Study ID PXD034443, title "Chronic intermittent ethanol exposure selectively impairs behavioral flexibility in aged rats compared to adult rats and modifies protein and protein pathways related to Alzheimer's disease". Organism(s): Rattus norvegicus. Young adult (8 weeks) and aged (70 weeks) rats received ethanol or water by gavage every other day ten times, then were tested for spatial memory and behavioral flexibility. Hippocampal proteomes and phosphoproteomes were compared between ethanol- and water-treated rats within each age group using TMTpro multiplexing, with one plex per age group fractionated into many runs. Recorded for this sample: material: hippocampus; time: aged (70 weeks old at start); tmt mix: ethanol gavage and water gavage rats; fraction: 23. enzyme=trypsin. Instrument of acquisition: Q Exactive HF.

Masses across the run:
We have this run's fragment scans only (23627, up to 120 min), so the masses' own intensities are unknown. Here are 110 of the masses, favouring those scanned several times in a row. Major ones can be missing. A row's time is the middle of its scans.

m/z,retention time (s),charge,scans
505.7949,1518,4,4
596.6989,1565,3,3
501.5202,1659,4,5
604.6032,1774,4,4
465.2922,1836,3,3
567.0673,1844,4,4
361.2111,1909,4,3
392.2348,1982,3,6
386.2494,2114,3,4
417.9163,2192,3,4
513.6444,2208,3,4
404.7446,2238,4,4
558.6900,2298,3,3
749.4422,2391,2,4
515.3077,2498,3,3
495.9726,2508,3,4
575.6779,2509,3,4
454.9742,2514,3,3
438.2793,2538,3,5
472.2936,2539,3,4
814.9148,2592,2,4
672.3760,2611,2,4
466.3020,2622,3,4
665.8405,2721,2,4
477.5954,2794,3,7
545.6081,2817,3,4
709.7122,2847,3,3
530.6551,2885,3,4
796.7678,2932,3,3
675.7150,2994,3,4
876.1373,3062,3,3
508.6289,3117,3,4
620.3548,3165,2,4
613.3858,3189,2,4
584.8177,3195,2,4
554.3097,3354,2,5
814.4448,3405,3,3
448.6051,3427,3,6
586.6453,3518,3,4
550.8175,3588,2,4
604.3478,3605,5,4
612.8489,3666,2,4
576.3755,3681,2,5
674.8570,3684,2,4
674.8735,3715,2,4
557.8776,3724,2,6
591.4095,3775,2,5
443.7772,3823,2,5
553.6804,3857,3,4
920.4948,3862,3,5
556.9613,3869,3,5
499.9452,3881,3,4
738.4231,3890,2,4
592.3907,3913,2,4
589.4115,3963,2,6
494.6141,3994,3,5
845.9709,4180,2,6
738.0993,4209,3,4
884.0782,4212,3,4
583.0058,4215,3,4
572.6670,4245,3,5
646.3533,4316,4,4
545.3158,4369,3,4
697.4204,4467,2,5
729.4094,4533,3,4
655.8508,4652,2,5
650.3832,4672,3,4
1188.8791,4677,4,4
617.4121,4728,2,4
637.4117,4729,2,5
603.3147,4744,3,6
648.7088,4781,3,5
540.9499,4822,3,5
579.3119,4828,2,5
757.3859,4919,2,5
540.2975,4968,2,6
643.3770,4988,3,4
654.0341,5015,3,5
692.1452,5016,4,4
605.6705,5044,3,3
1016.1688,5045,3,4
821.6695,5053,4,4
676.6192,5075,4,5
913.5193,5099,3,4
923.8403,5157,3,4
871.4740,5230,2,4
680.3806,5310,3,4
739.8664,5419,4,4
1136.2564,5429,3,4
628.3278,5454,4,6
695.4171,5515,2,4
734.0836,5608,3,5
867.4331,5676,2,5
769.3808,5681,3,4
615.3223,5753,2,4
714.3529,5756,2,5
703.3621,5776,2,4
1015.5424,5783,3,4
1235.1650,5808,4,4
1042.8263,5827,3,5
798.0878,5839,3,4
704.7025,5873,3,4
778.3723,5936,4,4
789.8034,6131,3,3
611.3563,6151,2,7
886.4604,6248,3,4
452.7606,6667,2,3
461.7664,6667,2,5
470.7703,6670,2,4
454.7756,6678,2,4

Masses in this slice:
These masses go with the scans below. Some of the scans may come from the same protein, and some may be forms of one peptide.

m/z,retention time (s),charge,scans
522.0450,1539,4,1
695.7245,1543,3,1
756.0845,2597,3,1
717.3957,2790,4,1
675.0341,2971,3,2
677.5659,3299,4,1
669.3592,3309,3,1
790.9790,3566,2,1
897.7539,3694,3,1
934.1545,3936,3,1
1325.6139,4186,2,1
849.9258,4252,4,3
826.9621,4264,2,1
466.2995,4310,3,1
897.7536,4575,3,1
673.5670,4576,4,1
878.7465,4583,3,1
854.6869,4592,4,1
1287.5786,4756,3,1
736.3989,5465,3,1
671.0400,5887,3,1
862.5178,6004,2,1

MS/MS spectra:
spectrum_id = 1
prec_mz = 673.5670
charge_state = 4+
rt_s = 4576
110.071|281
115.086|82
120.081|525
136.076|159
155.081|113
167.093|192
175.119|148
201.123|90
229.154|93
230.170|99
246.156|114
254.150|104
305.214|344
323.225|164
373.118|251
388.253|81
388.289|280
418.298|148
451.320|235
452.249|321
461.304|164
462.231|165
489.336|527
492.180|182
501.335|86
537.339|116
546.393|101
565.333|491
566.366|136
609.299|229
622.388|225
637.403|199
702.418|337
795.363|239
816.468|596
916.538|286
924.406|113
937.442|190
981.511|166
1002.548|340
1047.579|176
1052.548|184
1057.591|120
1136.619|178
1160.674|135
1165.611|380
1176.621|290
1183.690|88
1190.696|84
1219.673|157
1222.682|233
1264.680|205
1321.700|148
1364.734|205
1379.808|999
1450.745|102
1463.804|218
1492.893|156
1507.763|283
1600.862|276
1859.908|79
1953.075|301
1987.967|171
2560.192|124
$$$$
Sequence: (+304.21)-AFVH(+57.02)WYVGEGMEEGEFSEAR
How sure: high, 90%
Source protein: Tubulin alpha-1A chain (Tuba1a, P68370) (or a close relative)
Matched peaks: 110.07 -> imm(H); 120.08 -> imm(F); 136.08 -> imm(Y); 175.12 -> y1; 246.16 -> y2; 305.21 -> tag ion; 462.23 -> y4; 609.30 -> y5; 622.39 -> b3; 795.36 -> y7; 816.47 -> b4; 924.41 -> y8; 1002.55 -> b5; 1165.61 -> b6; 1264.68 -> b7; 1321.70 -> b8; 1450.75 -> b9; 1507.76 -> b10

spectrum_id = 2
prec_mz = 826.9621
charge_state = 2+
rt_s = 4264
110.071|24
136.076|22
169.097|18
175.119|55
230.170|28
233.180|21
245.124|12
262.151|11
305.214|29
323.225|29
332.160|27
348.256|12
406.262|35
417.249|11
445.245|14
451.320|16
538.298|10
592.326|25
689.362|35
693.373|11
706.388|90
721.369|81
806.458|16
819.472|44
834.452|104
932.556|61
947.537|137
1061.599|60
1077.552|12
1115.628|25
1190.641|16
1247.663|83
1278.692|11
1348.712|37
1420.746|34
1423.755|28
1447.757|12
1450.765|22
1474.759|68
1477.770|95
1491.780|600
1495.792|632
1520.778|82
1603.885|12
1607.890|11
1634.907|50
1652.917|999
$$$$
Sequence: (+304.21)-TGEEILPAYLSR
How sure: very high, 99%
Source protein: a variant or close relative of Ral GTPase-activating protein subunit beta (Ralgapb, P86410)
Matched peaks: 136.08 -> imm(Y); 175.12 -> y1; 245.12 -> y2-NH3; 262.15 -> y2; 305.21 -> tag ion; 332.16 -> PAY internal; 406.26 -> b1; 445.25 -> LPAY internal; 538.30 -> y4; 592.33 -> b3; 689.36 -> y6-NH3; 693.37 -> a4; 706.39 -> y6; 721.37 -> b4; 806.46 -> a5; 819.47 -> y7; 834.45 -> b5; 932.56 -> y8; 947.54 -> b6; 1061.60 -> y9; 1115.63 -> b8; 1190.64 -> y10; 1247.66 -> y11; 1278.69 -> b9; 1652.92 -> precursor

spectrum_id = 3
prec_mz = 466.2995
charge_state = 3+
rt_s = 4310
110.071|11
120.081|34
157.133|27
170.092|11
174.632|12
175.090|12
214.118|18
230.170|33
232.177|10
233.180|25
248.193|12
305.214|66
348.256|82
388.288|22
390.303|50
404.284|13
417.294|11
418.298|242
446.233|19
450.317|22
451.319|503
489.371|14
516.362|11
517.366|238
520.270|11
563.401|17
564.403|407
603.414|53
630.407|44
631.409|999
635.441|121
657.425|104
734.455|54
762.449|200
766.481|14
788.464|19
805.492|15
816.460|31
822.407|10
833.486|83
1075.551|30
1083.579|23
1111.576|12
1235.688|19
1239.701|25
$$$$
Sequence: (+304.21)-LVNMALK(+304.21)
How sure: very high, 99%
Source protein: Dehydrogenase/reductase SDR family member 4 (Dhrs4, Q8VID1)
Matched peaks: 214.12 -> VN internal; 305.21 -> tag ion; 390.30 -> a1; 418.30 -> b1; 451.32 -> y1; 489.37 -> a2; 517.37 -> b2; 564.40 -> y2; 603.41 -> a3; 631.41 -> b3; 635.44 -> y3; 734.46 -> a4; 762.45 -> b4; 766.48 -> y4; 805.49 -> a5; 816.46 -> b5-NH3; 833.49 -> b5

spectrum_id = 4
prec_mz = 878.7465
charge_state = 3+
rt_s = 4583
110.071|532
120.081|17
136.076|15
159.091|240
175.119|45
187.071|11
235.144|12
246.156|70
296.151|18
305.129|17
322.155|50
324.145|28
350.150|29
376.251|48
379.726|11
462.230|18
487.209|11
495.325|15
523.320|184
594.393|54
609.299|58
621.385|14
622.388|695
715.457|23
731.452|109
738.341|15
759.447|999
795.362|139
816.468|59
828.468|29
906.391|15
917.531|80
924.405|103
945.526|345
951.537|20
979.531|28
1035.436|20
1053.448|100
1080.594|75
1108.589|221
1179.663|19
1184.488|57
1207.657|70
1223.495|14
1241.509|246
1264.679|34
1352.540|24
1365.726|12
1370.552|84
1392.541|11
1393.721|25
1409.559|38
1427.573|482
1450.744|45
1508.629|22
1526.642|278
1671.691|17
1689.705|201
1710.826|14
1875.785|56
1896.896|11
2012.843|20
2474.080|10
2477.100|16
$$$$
Against scan 1, this peptide measures about 57.02 Da lighter. Recurring here: scan 1's b3, y1, y2, y4, y5, y7 and y8. Moved by the same mass: that scan's b4 to 759.45, b5 to 945.53, b6 to 1108.59, b7 to 1207.66, b8 to 1264.68.
Sequence: (+304.21)-AFVHWYVGEGMEEGEFSEAR
How sure: very high, 99%
Source protein: Tubulin alpha-1A chain (Tuba1a, P68370) (or a close relative)
Matched peaks: 110.07 -> imm(H); 120.08 -> imm(F); 136.08 -> imm(Y); 159.09 -> imm(W); 175.12 -> y1; 187.07 -> GE internal; 246.16 -> y2; 296.15 -> y5-H2O++; 322.16 -> WY-CO internal; 324.15 -> HW internal; 350.15 -> WY internal; 376.25 -> b1; 462.23 -> y4; 487.21 -> HWY internal; 495.33 -> a2; 523.32 -> b2; 594.39 -> a3; 609.30 -> y5; 622.39 -> b3; 731.45 -> a4; 738.34 -> y6; 759.45 -> b4; 795.36 -> y7; 906.39 -> y8-H2O; 917.53 -> a5; 924.41 -> y8; 945.53 -> b5; 1035.44 -> y9-H2O; 1053.45 -> y9; 1080.59 -> a6; 1108.59 -> b6; 1179.66 -> a7; 1184.49 -> y10; 1207.66 -> b7; 1223.50 -> y11-H2O; 1241.51 -> y11; 1264.68 -> b8; 1352.54 -> y12-H2O; 1365.73 -> a9; 1370.55 -> y12; 1393.72 -> b9; 1409.56 -> y13-H2O; 1427.57 -> y13; 1450.74 -> b10; 1508.63 -> y14-H2O; 1526.64 -> y14; 1671.69 -> y15-H2O; 1689.71 -> y15; 1710.83 -> b12; 1875.79 -> y16; 1896.90 -> b14; 2012.84 -> y17

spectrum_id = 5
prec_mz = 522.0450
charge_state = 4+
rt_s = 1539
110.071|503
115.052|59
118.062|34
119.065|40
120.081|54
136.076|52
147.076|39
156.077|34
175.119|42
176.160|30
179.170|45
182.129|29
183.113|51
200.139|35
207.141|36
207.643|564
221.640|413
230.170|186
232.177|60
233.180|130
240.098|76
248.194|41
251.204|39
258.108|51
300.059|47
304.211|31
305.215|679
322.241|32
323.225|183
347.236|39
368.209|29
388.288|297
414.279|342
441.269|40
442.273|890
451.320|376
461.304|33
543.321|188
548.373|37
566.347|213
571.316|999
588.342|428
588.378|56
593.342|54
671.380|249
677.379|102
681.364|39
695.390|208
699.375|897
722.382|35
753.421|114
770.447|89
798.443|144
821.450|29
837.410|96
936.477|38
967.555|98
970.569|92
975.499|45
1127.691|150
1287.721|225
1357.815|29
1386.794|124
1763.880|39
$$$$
Sequence: (+304.21)-HEQVC(+57.02)K(+304.21)EDK(+304.21)
How sure: very high, 99%
Source protein: Lysosome-associated membrane glycoprotein 2 (Lamp2, P17046)
Matched peaks: 110.07 -> imm(H); 221.64 -> b1++; 240.10 -> EQ-H2O internal; 258.11 -> EQ internal; 305.22 -> tag ion; 414.28 -> a1; 442.27 -> b1; 451.32 -> y1; 543.32 -> a2; 566.35 -> y2; 571.32 -> b2; 593.34 -> C(+57.02)K(+304.21) internal; 671.38 -> a3; 677.38 -> y3-H2O; 681.36 -> b3-H2O; 695.39 -> y3; 699.38 -> b3; 722.38 -> C(+57.02)K(+304.21)E internal; 770.45 -> a4; 798.44 -> b4; 821.45 -> VC(+57.02)K(+304.21)E internal; 837.41 -> C(+57.02)K(+304.21)ED internal; 1127.69 -> y4; 1287.72 -> y5; 1386.79 -> y6

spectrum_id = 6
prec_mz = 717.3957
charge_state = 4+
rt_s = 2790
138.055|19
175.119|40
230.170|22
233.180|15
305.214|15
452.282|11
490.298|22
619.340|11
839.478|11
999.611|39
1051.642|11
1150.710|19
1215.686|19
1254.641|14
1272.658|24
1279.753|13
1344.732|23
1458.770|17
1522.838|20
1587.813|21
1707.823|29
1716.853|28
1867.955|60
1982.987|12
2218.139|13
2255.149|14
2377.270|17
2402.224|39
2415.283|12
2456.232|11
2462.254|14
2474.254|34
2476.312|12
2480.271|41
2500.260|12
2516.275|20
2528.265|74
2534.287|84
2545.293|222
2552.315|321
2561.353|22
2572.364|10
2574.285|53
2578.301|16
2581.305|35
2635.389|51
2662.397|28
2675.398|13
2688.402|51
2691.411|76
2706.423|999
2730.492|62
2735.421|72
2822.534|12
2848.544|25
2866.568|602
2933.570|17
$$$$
Sequence: (+304.21)-FK(+304.21)DSEENEEVK(+304.21)ETTLR
How sure: high, 90%
Source protein: Cyclin-dependent kinase-like 5 (Cdkl5, A0ABK0LP10)
Matched peaks: 175.12 -> y1; 305.21 -> tag ion; 452.28 -> b1; 490.30 -> y4; 619.34 -> y5; 999.61 -> b3; 1051.64 -> y6; 1150.71 -> y7; 1215.69 -> b5; 1279.75 -> y8; 1344.73 -> b6; 1458.77 -> b7; 1522.84 -> y10; 1587.81 -> b8; 1716.85 -> b9; 1867.96 -> y13; 1982.99 -> y14; 2377.27 -> b12; 2415.28 -> y15; 2561.35 -> b14-H2O; 2675.40 -> b15-NH3; 2866.57 -> precursor

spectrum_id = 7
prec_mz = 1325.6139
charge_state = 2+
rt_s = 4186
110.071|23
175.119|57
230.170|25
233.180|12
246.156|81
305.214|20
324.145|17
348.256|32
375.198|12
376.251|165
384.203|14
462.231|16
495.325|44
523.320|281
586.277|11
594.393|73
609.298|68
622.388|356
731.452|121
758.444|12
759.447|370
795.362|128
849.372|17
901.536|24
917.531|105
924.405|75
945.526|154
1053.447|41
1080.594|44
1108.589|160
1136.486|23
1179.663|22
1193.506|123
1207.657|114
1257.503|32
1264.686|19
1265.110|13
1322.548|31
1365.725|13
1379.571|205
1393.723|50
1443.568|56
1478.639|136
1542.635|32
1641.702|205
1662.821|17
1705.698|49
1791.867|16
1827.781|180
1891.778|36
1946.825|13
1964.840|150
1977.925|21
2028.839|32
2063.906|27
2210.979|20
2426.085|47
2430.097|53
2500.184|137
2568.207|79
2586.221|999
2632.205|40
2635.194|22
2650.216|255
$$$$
Relative to scan 4, this peptide measures about 16.00 Da heavier. Recurring here: that scan's b9, y1, y2, y4, y5, y7, y8 and y9. Moved by the same mass: scan 4's y11 to 1257.50, y13 to 1443.57, y14 to 1542.64, y15 to 1705.70, y16 to 1891.78.
Sequence: (+304.21)-AFVHWYVGEGM(+15.99)EEGEFSEAR
How sure: very high, 99%
Source protein: Tubulin alpha-1A chain (Tuba1a, P68370) (or a close relative)
Matched peaks: 110.07 -> imm(H); 175.12 -> y1; 246.16 -> y2; 305.21 -> tag ion; 324.15 -> HW internal; 348.26 -> a1; 375.20 -> y3; 376.25 -> b1; 384.20 -> FVH internal; 462.23 -> y4; 495.33 -> a2; 523.32 -> b2; 586.28 -> VHWY internal; 594.39 -> a3; 609.30 -> y5; 622.39 -> b3; 731.45 -> a4; 759.45 -> b4; 795.36 -> y7; 917.53 -> a5; 924.41 -> y8; 945.53 -> b5; 1053.45 -> y9; 1080.59 -> a6; 1108.59 -> b6; 1136.49 -> y10-CH4SO; 1179.66 -> a7; 1193.51 -> y11-CH4SO; 1207.66 -> b7; 1257.50 -> y11; 1264.69 -> b8; 1322.55 -> y12-CH4SO; 1365.73 -> a9; 1379.57 -> y13-CH4SO; 1393.72 -> b9; 1443.57 -> y13; 1478.64 -> y14-CH4SO; 1542.64 -> y14; 1641.70 -> y15-CH4SO; 1662.82 -> b12-CH4SO; 1705.70 -> y15; 1791.87 -> b13-CH4SO; 1827.78 -> y16-CH4SO; 1891.78 -> y16; 1964.84 -> y17-CH4SO; 1977.93 -> b15-CH4SO; 2028.84 -> y17; 2063.91 -> y18-CH4SO; 2210.98 -> y19-CH4SO; 2650.22 -> precursor

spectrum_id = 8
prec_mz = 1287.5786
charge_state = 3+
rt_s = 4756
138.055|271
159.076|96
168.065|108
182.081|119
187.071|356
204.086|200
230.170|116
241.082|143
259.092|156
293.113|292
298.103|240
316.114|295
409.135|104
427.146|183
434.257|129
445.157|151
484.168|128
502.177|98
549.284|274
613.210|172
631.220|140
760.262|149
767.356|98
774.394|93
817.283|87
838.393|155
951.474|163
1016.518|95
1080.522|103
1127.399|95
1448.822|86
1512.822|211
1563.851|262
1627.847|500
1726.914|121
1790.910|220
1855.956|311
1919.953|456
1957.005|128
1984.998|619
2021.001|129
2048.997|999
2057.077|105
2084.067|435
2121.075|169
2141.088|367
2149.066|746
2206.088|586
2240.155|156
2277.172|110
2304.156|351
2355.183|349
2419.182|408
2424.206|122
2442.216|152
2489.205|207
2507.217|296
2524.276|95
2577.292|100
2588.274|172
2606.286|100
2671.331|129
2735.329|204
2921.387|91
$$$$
Sequence: (+304.21)-EDM(+15.99)AALEK(+304.21)DYEEVGVDSVEGEGEEEGEEY
How sure: very high, 99%
Source protein: Tubulin alpha-1A chain (Tuba1a, P68370) (or a close relative)
Matched peaks: 182.08 -> y1; 293.11 -> y2-H2O; 298.10 -> EGE-H2O internal; 316.11 -> EGE internal; 434.26 -> b1; 445.16 -> EGEE internal; 549.28 -> b2; 767.36 -> b4; 774.39 -> b5-CH4SO; 838.39 -> b5; 951.47 -> b6; 1016.52 -> b7-CH4SO; 1080.52 -> b7; 1127.40 -> y10; 1448.82 -> b8-CH4SO; 1512.82 -> b8; 1563.85 -> b9-CH4SO; 1627.85 -> b9; 1726.91 -> b10-CH4SO; 1790.91 -> b10; 1855.96 -> b11-CH4SO; 1919.95 -> b11; 1985.00 -> b12-CH4SO; 2021.00 -> a12; 2049.00 -> b12; 2084.07 -> b13-CH4SO; 2141.09 -> b14-CH4SO; 2240.16 -> b15-CH4SO; 2304.16 -> b15; 2355.18 -> b16-CH4SO; 2419.18 -> b16; 2442.22 -> b17-CH4SO; 2489.21 -> b17-NH3; 2588.27 -> b18-NH3

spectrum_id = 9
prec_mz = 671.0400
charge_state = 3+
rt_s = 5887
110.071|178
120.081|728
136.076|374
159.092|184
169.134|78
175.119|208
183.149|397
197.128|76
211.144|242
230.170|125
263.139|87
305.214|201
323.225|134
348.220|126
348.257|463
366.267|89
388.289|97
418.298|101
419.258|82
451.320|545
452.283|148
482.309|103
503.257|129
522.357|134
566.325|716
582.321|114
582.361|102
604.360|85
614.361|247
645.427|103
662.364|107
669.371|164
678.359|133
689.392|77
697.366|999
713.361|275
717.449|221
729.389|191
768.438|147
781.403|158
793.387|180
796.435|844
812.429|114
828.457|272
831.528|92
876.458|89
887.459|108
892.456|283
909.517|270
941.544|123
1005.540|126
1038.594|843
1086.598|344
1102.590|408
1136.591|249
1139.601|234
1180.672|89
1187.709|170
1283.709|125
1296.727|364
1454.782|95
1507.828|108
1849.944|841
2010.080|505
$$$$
Sequence: (+304.21)-FNMVIPLVDGM(+15.99)IVSR
How sure: very high, 99%
Source protein: Ral GTPase-activating protein subunit beta (Ralgapb, P86410)
Matched peaks: 120.08 -> imm(F); 175.12 -> y1; 305.21 -> tag ion; 452.28 -> b1; 566.33 -> b2; 614.36 -> y6-CH4SO; 669.37 -> a3; 678.36 -> y6; 697.37 -> b3; 729.39 -> y7-CH4SO; 768.44 -> a4; 793.39 -> y7; 796.44 -> b4; 828.46 -> y8-CH4SO; 892.46 -> y8; 909.52 -> b5; 941.54 -> y9-CH4SO; 1005.54 -> y9; 1038.59 -> y10-CH4SO; 1102.59 -> y10; 1296.73 -> y12-H2O

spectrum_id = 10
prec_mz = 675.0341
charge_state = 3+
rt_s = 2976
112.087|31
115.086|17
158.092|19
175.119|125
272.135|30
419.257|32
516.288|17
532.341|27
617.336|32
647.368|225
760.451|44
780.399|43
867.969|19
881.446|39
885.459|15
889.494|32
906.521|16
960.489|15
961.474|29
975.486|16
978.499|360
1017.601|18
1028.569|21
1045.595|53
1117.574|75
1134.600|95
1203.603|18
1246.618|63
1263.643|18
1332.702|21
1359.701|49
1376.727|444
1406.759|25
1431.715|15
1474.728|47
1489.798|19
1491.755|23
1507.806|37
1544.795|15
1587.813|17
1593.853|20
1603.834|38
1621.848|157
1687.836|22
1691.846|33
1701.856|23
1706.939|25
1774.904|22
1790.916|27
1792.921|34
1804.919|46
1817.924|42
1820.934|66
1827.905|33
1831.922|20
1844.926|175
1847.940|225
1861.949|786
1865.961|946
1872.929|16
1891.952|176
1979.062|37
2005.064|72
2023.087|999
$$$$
Sequence: (+304.21)-NLDIERPTYTNLNR
How sure: very high, 99%
Source protein: Tubulin alpha-1A chain (Tuba1a, P68370) (or a close relative)
Matched peaks: 112.09 -> imm(R-NH3); 158.09 -> y1-NH3; 175.12 -> y1; 272.14 -> y2-NH3; 419.26 -> b1; 516.29 -> y4; 532.34 -> b2; 617.34 -> y5; 647.37 -> b3; 760.45 -> b4; 780.40 -> y6; 867.97 -> b12++; 881.45 -> y7; 889.49 -> b5; 960.49 -> y8-H2O; 961.47 -> y8-NH3; 978.50 -> y8; 1017.60 -> a6; 1028.57 -> b6-NH3; 1045.60 -> b6; 1117.57 -> y9-NH3; 1134.60 -> y9; 1246.62 -> y10-NH3; 1263.64 -> y10; 1359.70 -> y11-NH3; 1376.73 -> y11; 1406.76 -> b9; 1474.73 -> y12-NH3; 1489.80 -> b10-H2O; 1491.76 -> y12; 1507.81 -> b10; 1587.81 -> y13-NH3; 1593.85 -> a11; 1603.83 -> b11-H2O; 1621.85 -> b11; 2023.09 -> precursor

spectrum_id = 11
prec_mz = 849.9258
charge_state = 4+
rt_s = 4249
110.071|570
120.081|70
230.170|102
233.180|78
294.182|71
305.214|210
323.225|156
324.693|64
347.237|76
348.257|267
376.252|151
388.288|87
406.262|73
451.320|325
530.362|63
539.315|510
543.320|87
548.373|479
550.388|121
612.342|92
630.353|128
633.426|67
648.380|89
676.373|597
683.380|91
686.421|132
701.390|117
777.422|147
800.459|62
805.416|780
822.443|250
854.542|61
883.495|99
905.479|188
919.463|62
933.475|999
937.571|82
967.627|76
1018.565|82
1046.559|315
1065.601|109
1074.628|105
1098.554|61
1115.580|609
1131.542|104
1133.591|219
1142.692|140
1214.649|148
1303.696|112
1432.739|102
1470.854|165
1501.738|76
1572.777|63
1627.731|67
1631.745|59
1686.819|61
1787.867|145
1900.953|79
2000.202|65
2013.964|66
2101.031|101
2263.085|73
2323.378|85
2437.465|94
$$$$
Sequence: (+304.21)-AYHEQLSVAEITNAC(+57.02)FEPANQM(+15.99)VK(+304.21) with a sodium ion in place of a proton (+21.982 Da); the site is not settled
How sure: very low, 35%
Other contenders: something else (moderate, 65%)
Source protein: Tubulin alpha-1A chain (Tuba1a, P68370) (or a close relative), if the peptide is right
Matched peaks: 110.07 -> imm(H); 120.08 -> imm(F); 305.21 -> tag ion; 348.26 -> a1; 376.25 -> b1; 451.32 -> y1; 539.32 -> b2; 550.39 -> y2; 633.43 -> y3-CH4SO; 648.38 -> a3; 676.37 -> b3; 777.42 -> a4; 805.42 -> b4; 905.48 -> a5; 933.48 -> b5; 1018.57 -> a6; 1046.56 -> b6; 1115.58 -> b7-H2O; 1133.59 -> b7; 1214.65 -> b8-H2O; 1303.70 -> b9; 1432.74 -> b10; 1501.74 -> y10-CH4SO; 1572.78 -> y11-CH4SO; 1686.82 -> y12-CH4SO; 1787.87 -> y13-CH4SO; 1900.95 -> y14-CH4SO; 2101.03 -> y16-CH4SO

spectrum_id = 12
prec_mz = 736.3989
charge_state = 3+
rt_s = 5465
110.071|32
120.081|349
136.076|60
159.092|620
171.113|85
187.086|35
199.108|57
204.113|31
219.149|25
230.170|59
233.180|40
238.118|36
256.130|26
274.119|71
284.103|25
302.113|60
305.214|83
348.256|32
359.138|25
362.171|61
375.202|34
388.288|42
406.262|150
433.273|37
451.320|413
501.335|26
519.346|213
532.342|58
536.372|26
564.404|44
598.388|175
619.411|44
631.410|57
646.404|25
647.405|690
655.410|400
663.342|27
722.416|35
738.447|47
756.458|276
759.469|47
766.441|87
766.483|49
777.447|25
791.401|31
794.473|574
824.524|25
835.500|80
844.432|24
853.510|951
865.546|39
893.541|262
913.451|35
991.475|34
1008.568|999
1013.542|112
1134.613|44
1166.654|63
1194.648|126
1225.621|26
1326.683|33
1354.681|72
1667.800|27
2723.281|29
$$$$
Sequence: (+304.21)-TIQFVDWC(+57.02)PTGFK(+304.21)
How sure: very high, 99%
Source protein: Tubulin alpha-1A chain (Tuba1a, P68370) (or a close relative)
Matched peaks: 120.08 -> imm(F); 159.09 -> imm(W); 171.11 -> PT-CO internal; 199.11 -> PT internal; 238.12 -> PTG-H2O internal; 256.13 -> PTG internal; 274.12 -> DW-CO internal; 302.11 -> DW internal; 305.21 -> tag ion; 359.14 -> C(+57.02)PT internal; 362.17 -> FVD internal; 375.20 -> QFV internal; 406.26 -> b1; 451.32 -> y1; 501.34 -> b2-H2O; 519.35 -> b2; 598.39 -> y2; 619.41 -> a3; 647.41 -> b3; 655.41 -> y3; 738.45 -> y4-H2O; 756.46 -> y4; 766.48 -> a4; 777.45 -> b4-NH3; 794.47 -> b4; 835.50 -> y5-H2O; 853.51 -> y5; 865.55 -> a5; 893.54 -> b5; 1008.57 -> b6; 1013.54 -> y6; 1166.65 -> a7; 1194.65 -> b7; 1326.68 -> a8; 1354.68 -> b8

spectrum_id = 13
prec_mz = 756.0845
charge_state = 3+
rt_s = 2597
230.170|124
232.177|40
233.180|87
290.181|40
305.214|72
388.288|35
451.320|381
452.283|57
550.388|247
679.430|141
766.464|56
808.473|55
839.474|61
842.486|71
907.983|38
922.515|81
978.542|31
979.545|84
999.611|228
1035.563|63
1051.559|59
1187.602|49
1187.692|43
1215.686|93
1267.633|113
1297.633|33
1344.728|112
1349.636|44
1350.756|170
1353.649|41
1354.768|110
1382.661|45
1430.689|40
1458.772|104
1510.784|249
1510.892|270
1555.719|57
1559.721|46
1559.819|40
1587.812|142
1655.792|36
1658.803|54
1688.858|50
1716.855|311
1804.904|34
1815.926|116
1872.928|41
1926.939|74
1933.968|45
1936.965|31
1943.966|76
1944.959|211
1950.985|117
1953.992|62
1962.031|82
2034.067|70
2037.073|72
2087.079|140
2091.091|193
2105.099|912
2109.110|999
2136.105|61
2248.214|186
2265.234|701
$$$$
Compared with scan 6, this peptide measures about 600.32 Da lighter. Recurring here: that scan's b1, b3, b5, b6, b7, b8 and b9. Shifted by that mass: scan 6's y6 to 451.32 (y1 here), y7 to 550.39 (y2 here), y8 to 679.43 (y3 here), y10 to 922.52 (y5 here), y13 to 1267.63 (y8 here).
Sequence: (+304.21)-FK(+304.21)DSEENEEVK(+304.21)
How sure: very high, 99%
Source protein: Cyclin-dependent kinase-like 5 (Cdkl5, A0ABK0LP10)
Matched peaks: 305.21 -> tag ion; 451.32 -> y1; 452.28 -> b1; 550.39 -> y2; 679.43 -> y3; 808.47 -> y4; 907.98 -> y10++; 922.52 -> y5; 999.61 -> b3; 1051.56 -> y6; 1187.69 -> a5; 1215.69 -> b5; 1267.63 -> y8; 1344.73 -> b6; 1382.66 -> y9; 1458.77 -> b7; 1559.82 -> a8; 1587.81 -> b8; 1688.86 -> a9; 1716.86 -> b9; 1815.93 -> b10

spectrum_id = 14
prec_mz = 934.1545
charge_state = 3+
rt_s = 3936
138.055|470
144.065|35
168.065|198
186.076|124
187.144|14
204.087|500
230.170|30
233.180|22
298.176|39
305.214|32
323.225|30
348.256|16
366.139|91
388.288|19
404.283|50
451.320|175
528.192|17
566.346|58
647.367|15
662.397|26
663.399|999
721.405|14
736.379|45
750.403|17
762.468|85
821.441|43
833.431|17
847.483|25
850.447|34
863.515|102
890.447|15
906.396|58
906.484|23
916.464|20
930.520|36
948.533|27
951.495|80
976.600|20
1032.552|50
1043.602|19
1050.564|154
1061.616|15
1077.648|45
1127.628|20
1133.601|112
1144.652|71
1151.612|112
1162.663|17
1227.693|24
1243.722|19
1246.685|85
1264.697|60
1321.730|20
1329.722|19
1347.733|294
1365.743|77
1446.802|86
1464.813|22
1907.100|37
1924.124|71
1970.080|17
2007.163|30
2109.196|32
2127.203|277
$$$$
Sequence: (+304.21)-VNETVTITVPDK(+304.21), glycosylated (about 876 Da of glycan, composition uncertain)
How sure: high, 90%
Source protein: Lysosome-associated membrane glycoprotein 2 (Lamp2, P17046)
Matched peaks: 138.06 -> HexNAc fragment; 144.07 -> HexNAc fragment; 168.07 -> HexNAc-2H2O; 186.08 -> HexNAc-H2O; 204.09 -> HexNAc; 298.18 -> TVP internal; 305.21 -> tag ion; 366.14 -> HexHexNAc; 404.28 -> b1; 451.32 -> y1; 528.19 -> Hex2HexNAc; 566.35 -> y2; 647.37 -> b3; 663.40 -> y3; 762.47 -> y4; 847.48 -> b5; 863.52 -> y5; 930.52 -> b6-H2O; 948.53 -> b6; 976.60 -> y6; 1043.60 -> b7-H2O; 1061.62 -> b7; 1077.65 -> y7; 1144.65 -> b8-H2O; 1162.66 -> b8; 1243.72 -> b9-H2O; 1924.12 -> Y0; 2127.20 -> Y1

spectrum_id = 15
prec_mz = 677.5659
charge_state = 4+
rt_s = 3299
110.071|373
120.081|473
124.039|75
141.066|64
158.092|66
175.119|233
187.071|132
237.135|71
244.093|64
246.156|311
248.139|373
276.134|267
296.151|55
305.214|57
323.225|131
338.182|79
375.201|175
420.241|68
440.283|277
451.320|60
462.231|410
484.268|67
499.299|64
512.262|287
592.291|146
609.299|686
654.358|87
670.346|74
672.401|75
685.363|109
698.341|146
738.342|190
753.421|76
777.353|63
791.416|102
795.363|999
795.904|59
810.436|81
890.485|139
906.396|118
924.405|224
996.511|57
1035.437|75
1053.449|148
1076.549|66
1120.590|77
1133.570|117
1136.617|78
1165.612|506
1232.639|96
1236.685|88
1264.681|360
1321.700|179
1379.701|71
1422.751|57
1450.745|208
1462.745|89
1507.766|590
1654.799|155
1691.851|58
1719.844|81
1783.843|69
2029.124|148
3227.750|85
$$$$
Relative to scan 7, the neutral mass is about 57.02 Da heavier. The peaks in common include that scan's y1, y2, y3, y4, y5, y7, y8 and y9. Moved by the same mass: scan 7's b6 to 1165.61, b7 to 1264.68, b8 to 1321.70, b9 to 1450.75.
Sequence: (+304.21)-AFVH(+57.02)WYVGEGM(+15.99)EEGEFSEAR
How sure: moderate, 70%
Other contenders: something else (very low, 30%)
Source protein: Tubulin alpha-1A chain (Tuba1a, P68370) (or a close relative), if the peptide is right
Matched peaks: 110.07 -> imm(H); 120.08 -> imm(F); 158.09 -> y1-NH3; 175.12 -> y1; 187.07 -> GE internal; 244.09 -> GEG internal; 246.16 -> y2; 296.15 -> y5-H2O++; 305.21 -> tag ion; 375.20 -> y3; 462.23 -> y4; 609.30 -> y5; 738.34 -> y6; 777.35 -> y7-H2O; 795.36 -> y7; 906.40 -> y8-H2O; 924.41 -> y8; 1035.44 -> y9-H2O; 1053.45 -> y9; 1165.61 -> b6; 1236.69 -> a7; 1264.68 -> b7; 1321.70 -> b8; 1422.75 -> a9; 1450.75 -> b9; 1507.77 -> b10; 1654.80 -> b11; 1719.84 -> b12-CH4SO; 1783.84 -> b12

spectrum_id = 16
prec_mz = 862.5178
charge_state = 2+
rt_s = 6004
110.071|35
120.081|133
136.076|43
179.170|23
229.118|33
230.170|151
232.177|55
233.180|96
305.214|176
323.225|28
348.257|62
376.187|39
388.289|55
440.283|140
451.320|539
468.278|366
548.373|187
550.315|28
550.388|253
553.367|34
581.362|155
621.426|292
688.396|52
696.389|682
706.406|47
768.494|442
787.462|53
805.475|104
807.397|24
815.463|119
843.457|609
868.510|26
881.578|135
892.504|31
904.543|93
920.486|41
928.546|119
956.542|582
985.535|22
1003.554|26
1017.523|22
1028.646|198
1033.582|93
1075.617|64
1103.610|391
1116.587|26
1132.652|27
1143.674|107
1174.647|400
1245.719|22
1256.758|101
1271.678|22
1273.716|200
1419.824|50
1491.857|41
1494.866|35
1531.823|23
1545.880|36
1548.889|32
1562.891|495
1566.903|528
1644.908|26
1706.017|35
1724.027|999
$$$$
Sequence: (+304.21)-YLDFIFAVK(+304.21)
How sure: very high, 99%
Source protein: Lysosome-associated membrane glycoprotein 2 (Lamp2, P17046)
Matched peaks: 120.08 -> imm(F); 136.08 -> imm(Y); 229.12 -> LD internal; 305.21 -> tag ion; 376.19 -> LDF internal; 440.28 -> a1; 451.32 -> y1; 468.28 -> b1; 550.39 -> y2; 553.37 -> a2; 581.36 -> b2; 621.43 -> y3; 696.39 -> b3; 768.49 -> y4; 815.46 -> a4; 843.46 -> b4; 881.58 -> y5; 928.55 -> a5; 956.54 -> b5; 1028.65 -> y6; 1075.62 -> a6; 1103.61 -> b6; 1143.67 -> y7; 1174.65 -> b7; 1245.72 -> a8; 1256.76 -> y8; 1273.72 -> b8; 1724.03 -> precursor

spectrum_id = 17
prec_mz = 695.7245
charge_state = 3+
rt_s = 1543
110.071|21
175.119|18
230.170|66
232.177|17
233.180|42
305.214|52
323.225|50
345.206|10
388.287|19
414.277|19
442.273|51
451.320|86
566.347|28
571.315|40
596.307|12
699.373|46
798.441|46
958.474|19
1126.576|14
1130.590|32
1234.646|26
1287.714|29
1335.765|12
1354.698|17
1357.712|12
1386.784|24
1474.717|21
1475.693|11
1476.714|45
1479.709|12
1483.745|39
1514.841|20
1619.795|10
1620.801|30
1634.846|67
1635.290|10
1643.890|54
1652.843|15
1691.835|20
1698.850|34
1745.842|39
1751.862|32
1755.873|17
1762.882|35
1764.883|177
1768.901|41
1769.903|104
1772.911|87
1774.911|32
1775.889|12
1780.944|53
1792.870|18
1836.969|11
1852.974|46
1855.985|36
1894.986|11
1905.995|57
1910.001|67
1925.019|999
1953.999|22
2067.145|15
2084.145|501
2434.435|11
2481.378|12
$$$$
Same neutral mass as scan 5, at another charge and at about the same time. Recurring here: that scan's b1, b2, b3, b4, y1, y2, y5 and y6.
Sequence: (+304.21)-HEQVC(+57.02)K(+304.21)EDK(+304.21)
How sure: very high, 99%
Source protein: Lysosome-associated membrane glycoprotein 2 (Lamp2, P17046)
Matched peaks: 110.07 -> imm(H); 305.21 -> tag ion; 414.28 -> a1; 442.27 -> b1; 451.32 -> y1; 566.35 -> y2; 571.32 -> b2; 699.37 -> b3; 798.44 -> b4; 958.47 -> b5; 1287.71 -> y5; 1386.78 -> y6; 1514.84 -> y7; 1634.85 -> b8; 1643.89 -> y8

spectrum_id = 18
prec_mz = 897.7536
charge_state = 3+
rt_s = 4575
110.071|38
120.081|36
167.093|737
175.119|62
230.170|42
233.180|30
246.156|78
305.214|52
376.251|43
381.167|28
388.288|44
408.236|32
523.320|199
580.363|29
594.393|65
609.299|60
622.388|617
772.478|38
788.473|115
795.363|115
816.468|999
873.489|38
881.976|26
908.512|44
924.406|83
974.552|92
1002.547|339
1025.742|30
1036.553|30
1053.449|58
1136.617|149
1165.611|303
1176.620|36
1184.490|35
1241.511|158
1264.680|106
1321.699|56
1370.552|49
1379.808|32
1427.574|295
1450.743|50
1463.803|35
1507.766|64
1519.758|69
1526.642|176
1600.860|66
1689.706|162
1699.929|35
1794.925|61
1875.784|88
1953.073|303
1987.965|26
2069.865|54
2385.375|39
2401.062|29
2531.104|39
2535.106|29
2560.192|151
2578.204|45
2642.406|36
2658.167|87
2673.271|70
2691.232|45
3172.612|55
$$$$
The same neutral mass as scan 1, in a different charge state and at about the same time. Shared peaks include that scan's b8, b9, b10, y1, y2, y5, y7 and y8.
Sequence: (+304.21)-AFVH(+57.02)WYVGEGMEEGEFSEAR
How sure: high, 90%
Source protein: Tubulin alpha-1A chain (Tuba1a, P68370) (or a close relative)
Matched peaks: 110.07 -> imm(H); 120.08 -> imm(F); 175.12 -> y1; 246.16 -> y2; 305.21 -> tag ion; 376.25 -> b1; 381.17 -> H(+57.02)W internal; 523.32 -> b2; 594.39 -> a3; 609.30 -> y5; 622.39 -> b3; 788.47 -> a4; 795.36 -> y7; 816.47 -> b4; 924.41 -> y8; 974.55 -> a5; 1002.55 -> b5; 1053.45 -> y9; 1165.61 -> b6; 1184.49 -> y10; 1241.51 -> y11; 1264.68 -> b7; 1321.70 -> b8; 1370.55 -> y12; 1427.57 -> y13; 1450.74 -> b9; 1507.77 -> b10; 1526.64 -> y14; 1689.71 -> y15; 1875.78 -> y16; 2069.87 -> y17; 2691.23 -> precursor

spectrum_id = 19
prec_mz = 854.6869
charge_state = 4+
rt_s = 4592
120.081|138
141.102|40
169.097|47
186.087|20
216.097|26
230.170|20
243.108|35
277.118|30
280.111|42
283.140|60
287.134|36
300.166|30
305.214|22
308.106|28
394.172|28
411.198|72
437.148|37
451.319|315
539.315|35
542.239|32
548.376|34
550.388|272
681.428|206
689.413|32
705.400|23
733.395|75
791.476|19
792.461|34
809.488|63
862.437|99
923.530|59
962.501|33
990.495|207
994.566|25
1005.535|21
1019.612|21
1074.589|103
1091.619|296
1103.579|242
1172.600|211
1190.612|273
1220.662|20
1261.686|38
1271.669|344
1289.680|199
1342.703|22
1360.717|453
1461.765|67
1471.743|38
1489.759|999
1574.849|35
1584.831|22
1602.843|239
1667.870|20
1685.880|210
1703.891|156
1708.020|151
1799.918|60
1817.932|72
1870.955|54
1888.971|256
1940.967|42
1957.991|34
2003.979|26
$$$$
Sequence: (+304.21)-AYH(+57.02)EQLSVAEITNAC(+57.02)FEPANQMVK(+304.21)
How sure: high, 90%
Source protein: Tubulin alpha-1A chain (Tuba1a, P68370) (or a close relative)
Matched peaks: 120.08 -> imm(F); 141.10 -> PA-CO internal; 169.10 -> PA internal; 186.09 -> NA internal; 216.10 -> TN internal; 243.11 -> NQ internal; 277.12 -> FE internal; 280.11 -> C(+57.02)F-CO internal; 283.14 -> PAN internal; 287.13 -> TNA internal; 305.21 -> tag ion; 308.11 -> C(+57.02)F internal; 411.20 -> PANQ internal; 437.15 -> C(+57.02)FE internal; 451.32 -> y1; 539.32 -> b2; 542.24 -> PANQM internal; 550.39 -> y2; 681.43 -> y3; 705.40 -> a3; 733.40 -> b3; 791.48 -> y4-H2O; 792.46 -> y4-NH3; 809.49 -> y4; 862.44 -> b4; 923.53 -> y5; 962.50 -> a5; 990.50 -> b5; 994.57 -> y6; 1074.59 -> y7-NH3; 1091.62 -> y7; 1103.58 -> b6; 1172.60 -> b7-H2O; 1190.61 -> b7; 1220.66 -> y8; 1261.69 -> a8; 1271.67 -> b8-H2O; 1289.68 -> b8; 1342.70 -> b9-H2O; 1360.72 -> b9; 1461.77 -> a10; 1471.74 -> b10-H2O; 1489.76 -> b10; 1574.85 -> a11; 1584.83 -> b11-H2O; 1602.84 -> b11; 1685.88 -> b12-H2O; 1703.89 -> b12; 1799.92 -> b13-H2O; 1817.93 -> b13; 1870.96 -> b14-H2O; 1888.97 -> b14

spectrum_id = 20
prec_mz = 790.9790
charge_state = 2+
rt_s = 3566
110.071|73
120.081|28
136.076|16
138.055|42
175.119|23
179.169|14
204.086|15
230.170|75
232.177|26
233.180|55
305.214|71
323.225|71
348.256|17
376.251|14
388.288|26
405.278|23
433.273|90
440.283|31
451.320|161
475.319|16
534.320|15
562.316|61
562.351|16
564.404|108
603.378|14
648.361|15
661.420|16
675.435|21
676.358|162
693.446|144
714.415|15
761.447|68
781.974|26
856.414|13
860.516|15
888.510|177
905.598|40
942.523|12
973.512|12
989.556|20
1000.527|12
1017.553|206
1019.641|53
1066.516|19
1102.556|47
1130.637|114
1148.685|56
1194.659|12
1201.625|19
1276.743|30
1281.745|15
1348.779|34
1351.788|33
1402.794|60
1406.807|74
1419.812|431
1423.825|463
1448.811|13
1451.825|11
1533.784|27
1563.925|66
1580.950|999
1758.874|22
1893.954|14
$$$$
Sequence: (+304.21)-QENIVELK(+304.21)
How sure: very high, 99%
Source protein: Cyclin-dependent kinase-like 5 (Cdkl5, A0ABK0LP10)
Matched peaks: 305.21 -> tag ion; 405.28 -> a1; 433.27 -> b1; 451.32 -> y1; 534.32 -> a2; 562.32 -> b2; 564.40 -> y2; 648.36 -> a3; 675.44 -> y3-H2O; 676.36 -> b3; 693.45 -> y3; 781.97 -> precursor-H2O++; 860.52 -> a5; 888.51 -> b5; 905.60 -> y5; 989.56 -> a6; 1000.53 -> b6-NH3; 1017.55 -> b6; 1019.64 -> y6; 1130.64 -> b7; 1148.69 -> y7; 1580.95 -> precursor

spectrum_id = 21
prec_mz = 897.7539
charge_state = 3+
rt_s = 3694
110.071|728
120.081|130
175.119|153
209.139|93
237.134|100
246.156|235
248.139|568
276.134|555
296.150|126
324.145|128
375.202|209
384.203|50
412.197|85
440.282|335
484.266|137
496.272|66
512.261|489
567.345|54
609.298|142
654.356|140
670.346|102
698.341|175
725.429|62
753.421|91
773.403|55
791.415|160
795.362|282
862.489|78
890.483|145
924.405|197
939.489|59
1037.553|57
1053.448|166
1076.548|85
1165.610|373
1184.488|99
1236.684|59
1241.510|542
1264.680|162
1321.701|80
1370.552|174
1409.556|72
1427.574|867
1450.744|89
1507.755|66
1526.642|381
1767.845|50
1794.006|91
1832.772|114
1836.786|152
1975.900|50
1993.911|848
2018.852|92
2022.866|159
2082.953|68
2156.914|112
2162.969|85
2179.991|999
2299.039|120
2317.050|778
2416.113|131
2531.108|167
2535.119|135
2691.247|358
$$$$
Same precursor as scan 18, but 15 min earlier. Recurring here: that scan's y7, y8, y9, y10, y11, y12, y13 and y14.
Sequence: (+304.21)-AFVH(+57.02)WYVGEGMEEGEFSEAR
How sure: moderate, 70%
Other contenders: something else (very low, 30%)
Source protein: Tubulin alpha-1A chain (Tuba1a, P68370) (or a close relative), if the peptide is right
Matched peaks: 110.07 -> imm(H); 120.08 -> imm(F); 175.12 -> y1; 246.16 -> y2; 296.15 -> y5-H2O++; 375.20 -> y3; 609.30 -> y5; 795.36 -> y7; 924.41 -> y8; 1053.45 -> y9; 1165.61 -> b6; 1184.49 -> y10; 1236.68 -> a7; 1241.51 -> y11; 1264.68 -> b7; 1321.70 -> b8; 1370.55 -> y12; 1409.56 -> y13-H2O; 1427.57 -> y13; 1450.74 -> b9; 1507.76 -> b10; 1526.64 -> y14; 1767.85 -> b12; 2082.95 -> b15; 2299.04 -> b17-H2O; 2317.05 -> b17; 2691.25 -> precursor

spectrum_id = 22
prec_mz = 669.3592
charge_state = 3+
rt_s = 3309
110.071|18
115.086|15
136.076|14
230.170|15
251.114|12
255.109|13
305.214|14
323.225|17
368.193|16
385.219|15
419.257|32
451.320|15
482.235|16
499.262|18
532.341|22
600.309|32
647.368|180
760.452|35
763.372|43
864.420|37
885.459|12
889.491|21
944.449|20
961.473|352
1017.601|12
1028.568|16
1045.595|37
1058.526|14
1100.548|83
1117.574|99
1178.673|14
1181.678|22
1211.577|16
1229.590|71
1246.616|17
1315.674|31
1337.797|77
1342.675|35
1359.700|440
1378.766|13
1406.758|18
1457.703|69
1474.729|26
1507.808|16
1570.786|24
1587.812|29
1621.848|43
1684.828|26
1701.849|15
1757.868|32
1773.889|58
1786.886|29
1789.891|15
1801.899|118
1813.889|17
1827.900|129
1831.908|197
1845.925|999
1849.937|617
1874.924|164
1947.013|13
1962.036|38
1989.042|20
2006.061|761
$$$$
Against scan 10, the neutral mass is about 17.02 Da lighter. Shared peaks include scan 10's b2, b3, b4, b5, b6, b9, b10 and b11. Shifted by that mass: that scan's y4 to 499.26, y5 to 600.31, y6 to 763.37, y7 to 864.42, y8 to 961.47.
Sequence: (+304.21)-NLDIERPTYTNLN(-17.03)R
How sure: moderate, 70%
Other contenders: something else (very low, 30%)
Source protein: Tubulin alpha-1A chain (Tuba1a, P68370) (or a close relative), if the peptide is right
Matched peaks: 136.08 -> imm(Y); 255.11 -> y2-NH3; 305.21 -> tag ion; 368.19 -> y3-NH3; 385.22 -> y3; 419.26 -> b1; 482.24 -> y4-NH3; 499.26 -> y4; 532.34 -> b2; 600.31 -> y5; 647.37 -> b3; 760.45 -> b4; 763.37 -> y6; 864.42 -> y7; 889.49 -> b5; 944.45 -> y8-NH3; 961.47 -> y8; 1017.60 -> a6; 1028.57 -> b6-NH3; 1045.60 -> b6; 1100.55 -> y9-NH3; 1117.57 -> y9; 1229.59 -> y10-NH3; 1246.62 -> y10; 1342.68 -> y11-NH3; 1359.70 -> y11; 1378.77 -> a9; 1406.76 -> b9; 1457.70 -> y12-NH3; 1474.73 -> y12; 1507.81 -> b10; 1570.79 -> y13-NH3; 1587.81 -> y13; 1621.85 -> b11; 2006.06 -> precursor

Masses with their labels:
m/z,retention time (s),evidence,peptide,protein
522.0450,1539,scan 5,(+304.21)-HEQVC(+57.02)K(+304.21)EDK(+304.21),Lamp2
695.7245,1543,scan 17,(+304.21)-HEQVC(+57.02)K(+304.21)EDK(+304.21),Lamp2
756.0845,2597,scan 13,(+304.21)-FK(+304.21)DSEENEEVK(+304.21),Cdkl5
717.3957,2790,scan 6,(+304.21)-FK(+304.21)DSEENEEVK(+304.21)ETTLR,Cdkl5
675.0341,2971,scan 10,(+304.21)-NLDIERPTYTNLNR,Tuba1a (or a close relative)
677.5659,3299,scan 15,(+304.21)-AFVH(+57.02)WYVGEGM(+15.99)EEGEFSEAR (uncertain),"Tuba1a (or a close relative), if the peptide is right"
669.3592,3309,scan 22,(+304.21)-NLDIERPTYTNLN(-17.03)R (uncertain),"Tuba1a (or a close relative), if the peptide is right"
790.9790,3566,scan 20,(+304.21)-QENIVELK(+304.21),Cdkl5
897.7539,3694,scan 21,(+304.21)-AFVH(+57.02)WYVGEGMEEGEFSEAR (uncertain),"Tuba1a (or a close relative), if the peptide is right"
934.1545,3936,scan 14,(+304.21)-VNETVTITVPDK(+304.21) carrying about 876 Da of N-glycan of unsettled composition,Lamp2
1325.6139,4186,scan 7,(+304.21)-AFVHWYVGEGM(+15.99)EEGEFSEAR,Tuba1a (or a close relative)
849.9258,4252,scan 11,(+304.21)-AYHEQLSVAEITNAC(+57.02)FEPANQM(+15.99)VK(+304.21) with a sodium ion in place of a proton (+21.982 Da); the site is not settled (only a guess),"Tuba1a (or a close relative), if the peptide is right"
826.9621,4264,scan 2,(+304.21)-TGEEILPAYLSR,a variant or close relative of Ralgapb
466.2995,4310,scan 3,(+304.21)-LVNMALK(+304.21),Dhrs4
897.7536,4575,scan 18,(+304.21)-AFVH(+57.02)WYVGEGMEEGEFSEAR,Tuba1a (or a close relative)
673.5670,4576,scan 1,(+304.21)-AFVH(+57.02)WYVGEGMEEGEFSEAR,Tuba1a (or a close relative)
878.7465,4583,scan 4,(+304.21)-AFVHWYVGEGMEEGEFSEAR,Tuba1a (or a close relative)
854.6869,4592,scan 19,(+304.21)-AYH(+57.02)EQLSVAEITNAC(+57.02)FEPANQMVK(+304.21),Tuba1a (or a close relative)
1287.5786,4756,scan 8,(+304.21)-EDM(+15.99)AALEK(+304.21)DYEEVGVDSVEGEGEEEGEEY,Tuba1a (or a close relative)
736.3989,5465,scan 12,(+304.21)-TIQFVDWC(+57.02)PTGFK(+304.21),Tuba1a (or a close relative)
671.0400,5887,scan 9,(+304.21)-FNMVIPLVDGM(+15.99)IVSR,Ralgapb
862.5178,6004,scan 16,(+304.21)-YLDFIFAVK(+304.21),Lamp2

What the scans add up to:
- Scans 1, 4, 7, 8, 10, 12, 18 and 19: 5 peptides of Tubulin alpha-1A chain (Tuba1a, P68370). These scans cover residues 216-229, 281-304, 340-352 and 403-451 of its 451 residues. Each could also come from a close relative. Scans 11, 15, 21 and 22 may belong here too.
- Scans 2 and 9: 2 peptides of Ral GTPase-activating protein subunit beta (Ralgapb, P86410) or of its close relatives.
- Scans 5, 14, 16 and 17: 3 peptides of Lysosome-associated membrane glycoprotein 2 (Lamp2, P17046). These scans cover residues 56-67, 181-189 and 282-290 of its 411 residues.
- Scans 6, 13 and 20: 3 peptides of Cyclin-dependent kinase-like 5 (Cdkl5, A0ABK0LP10). These scans cover residues 44-59 and 69-76 of its 1001 residues.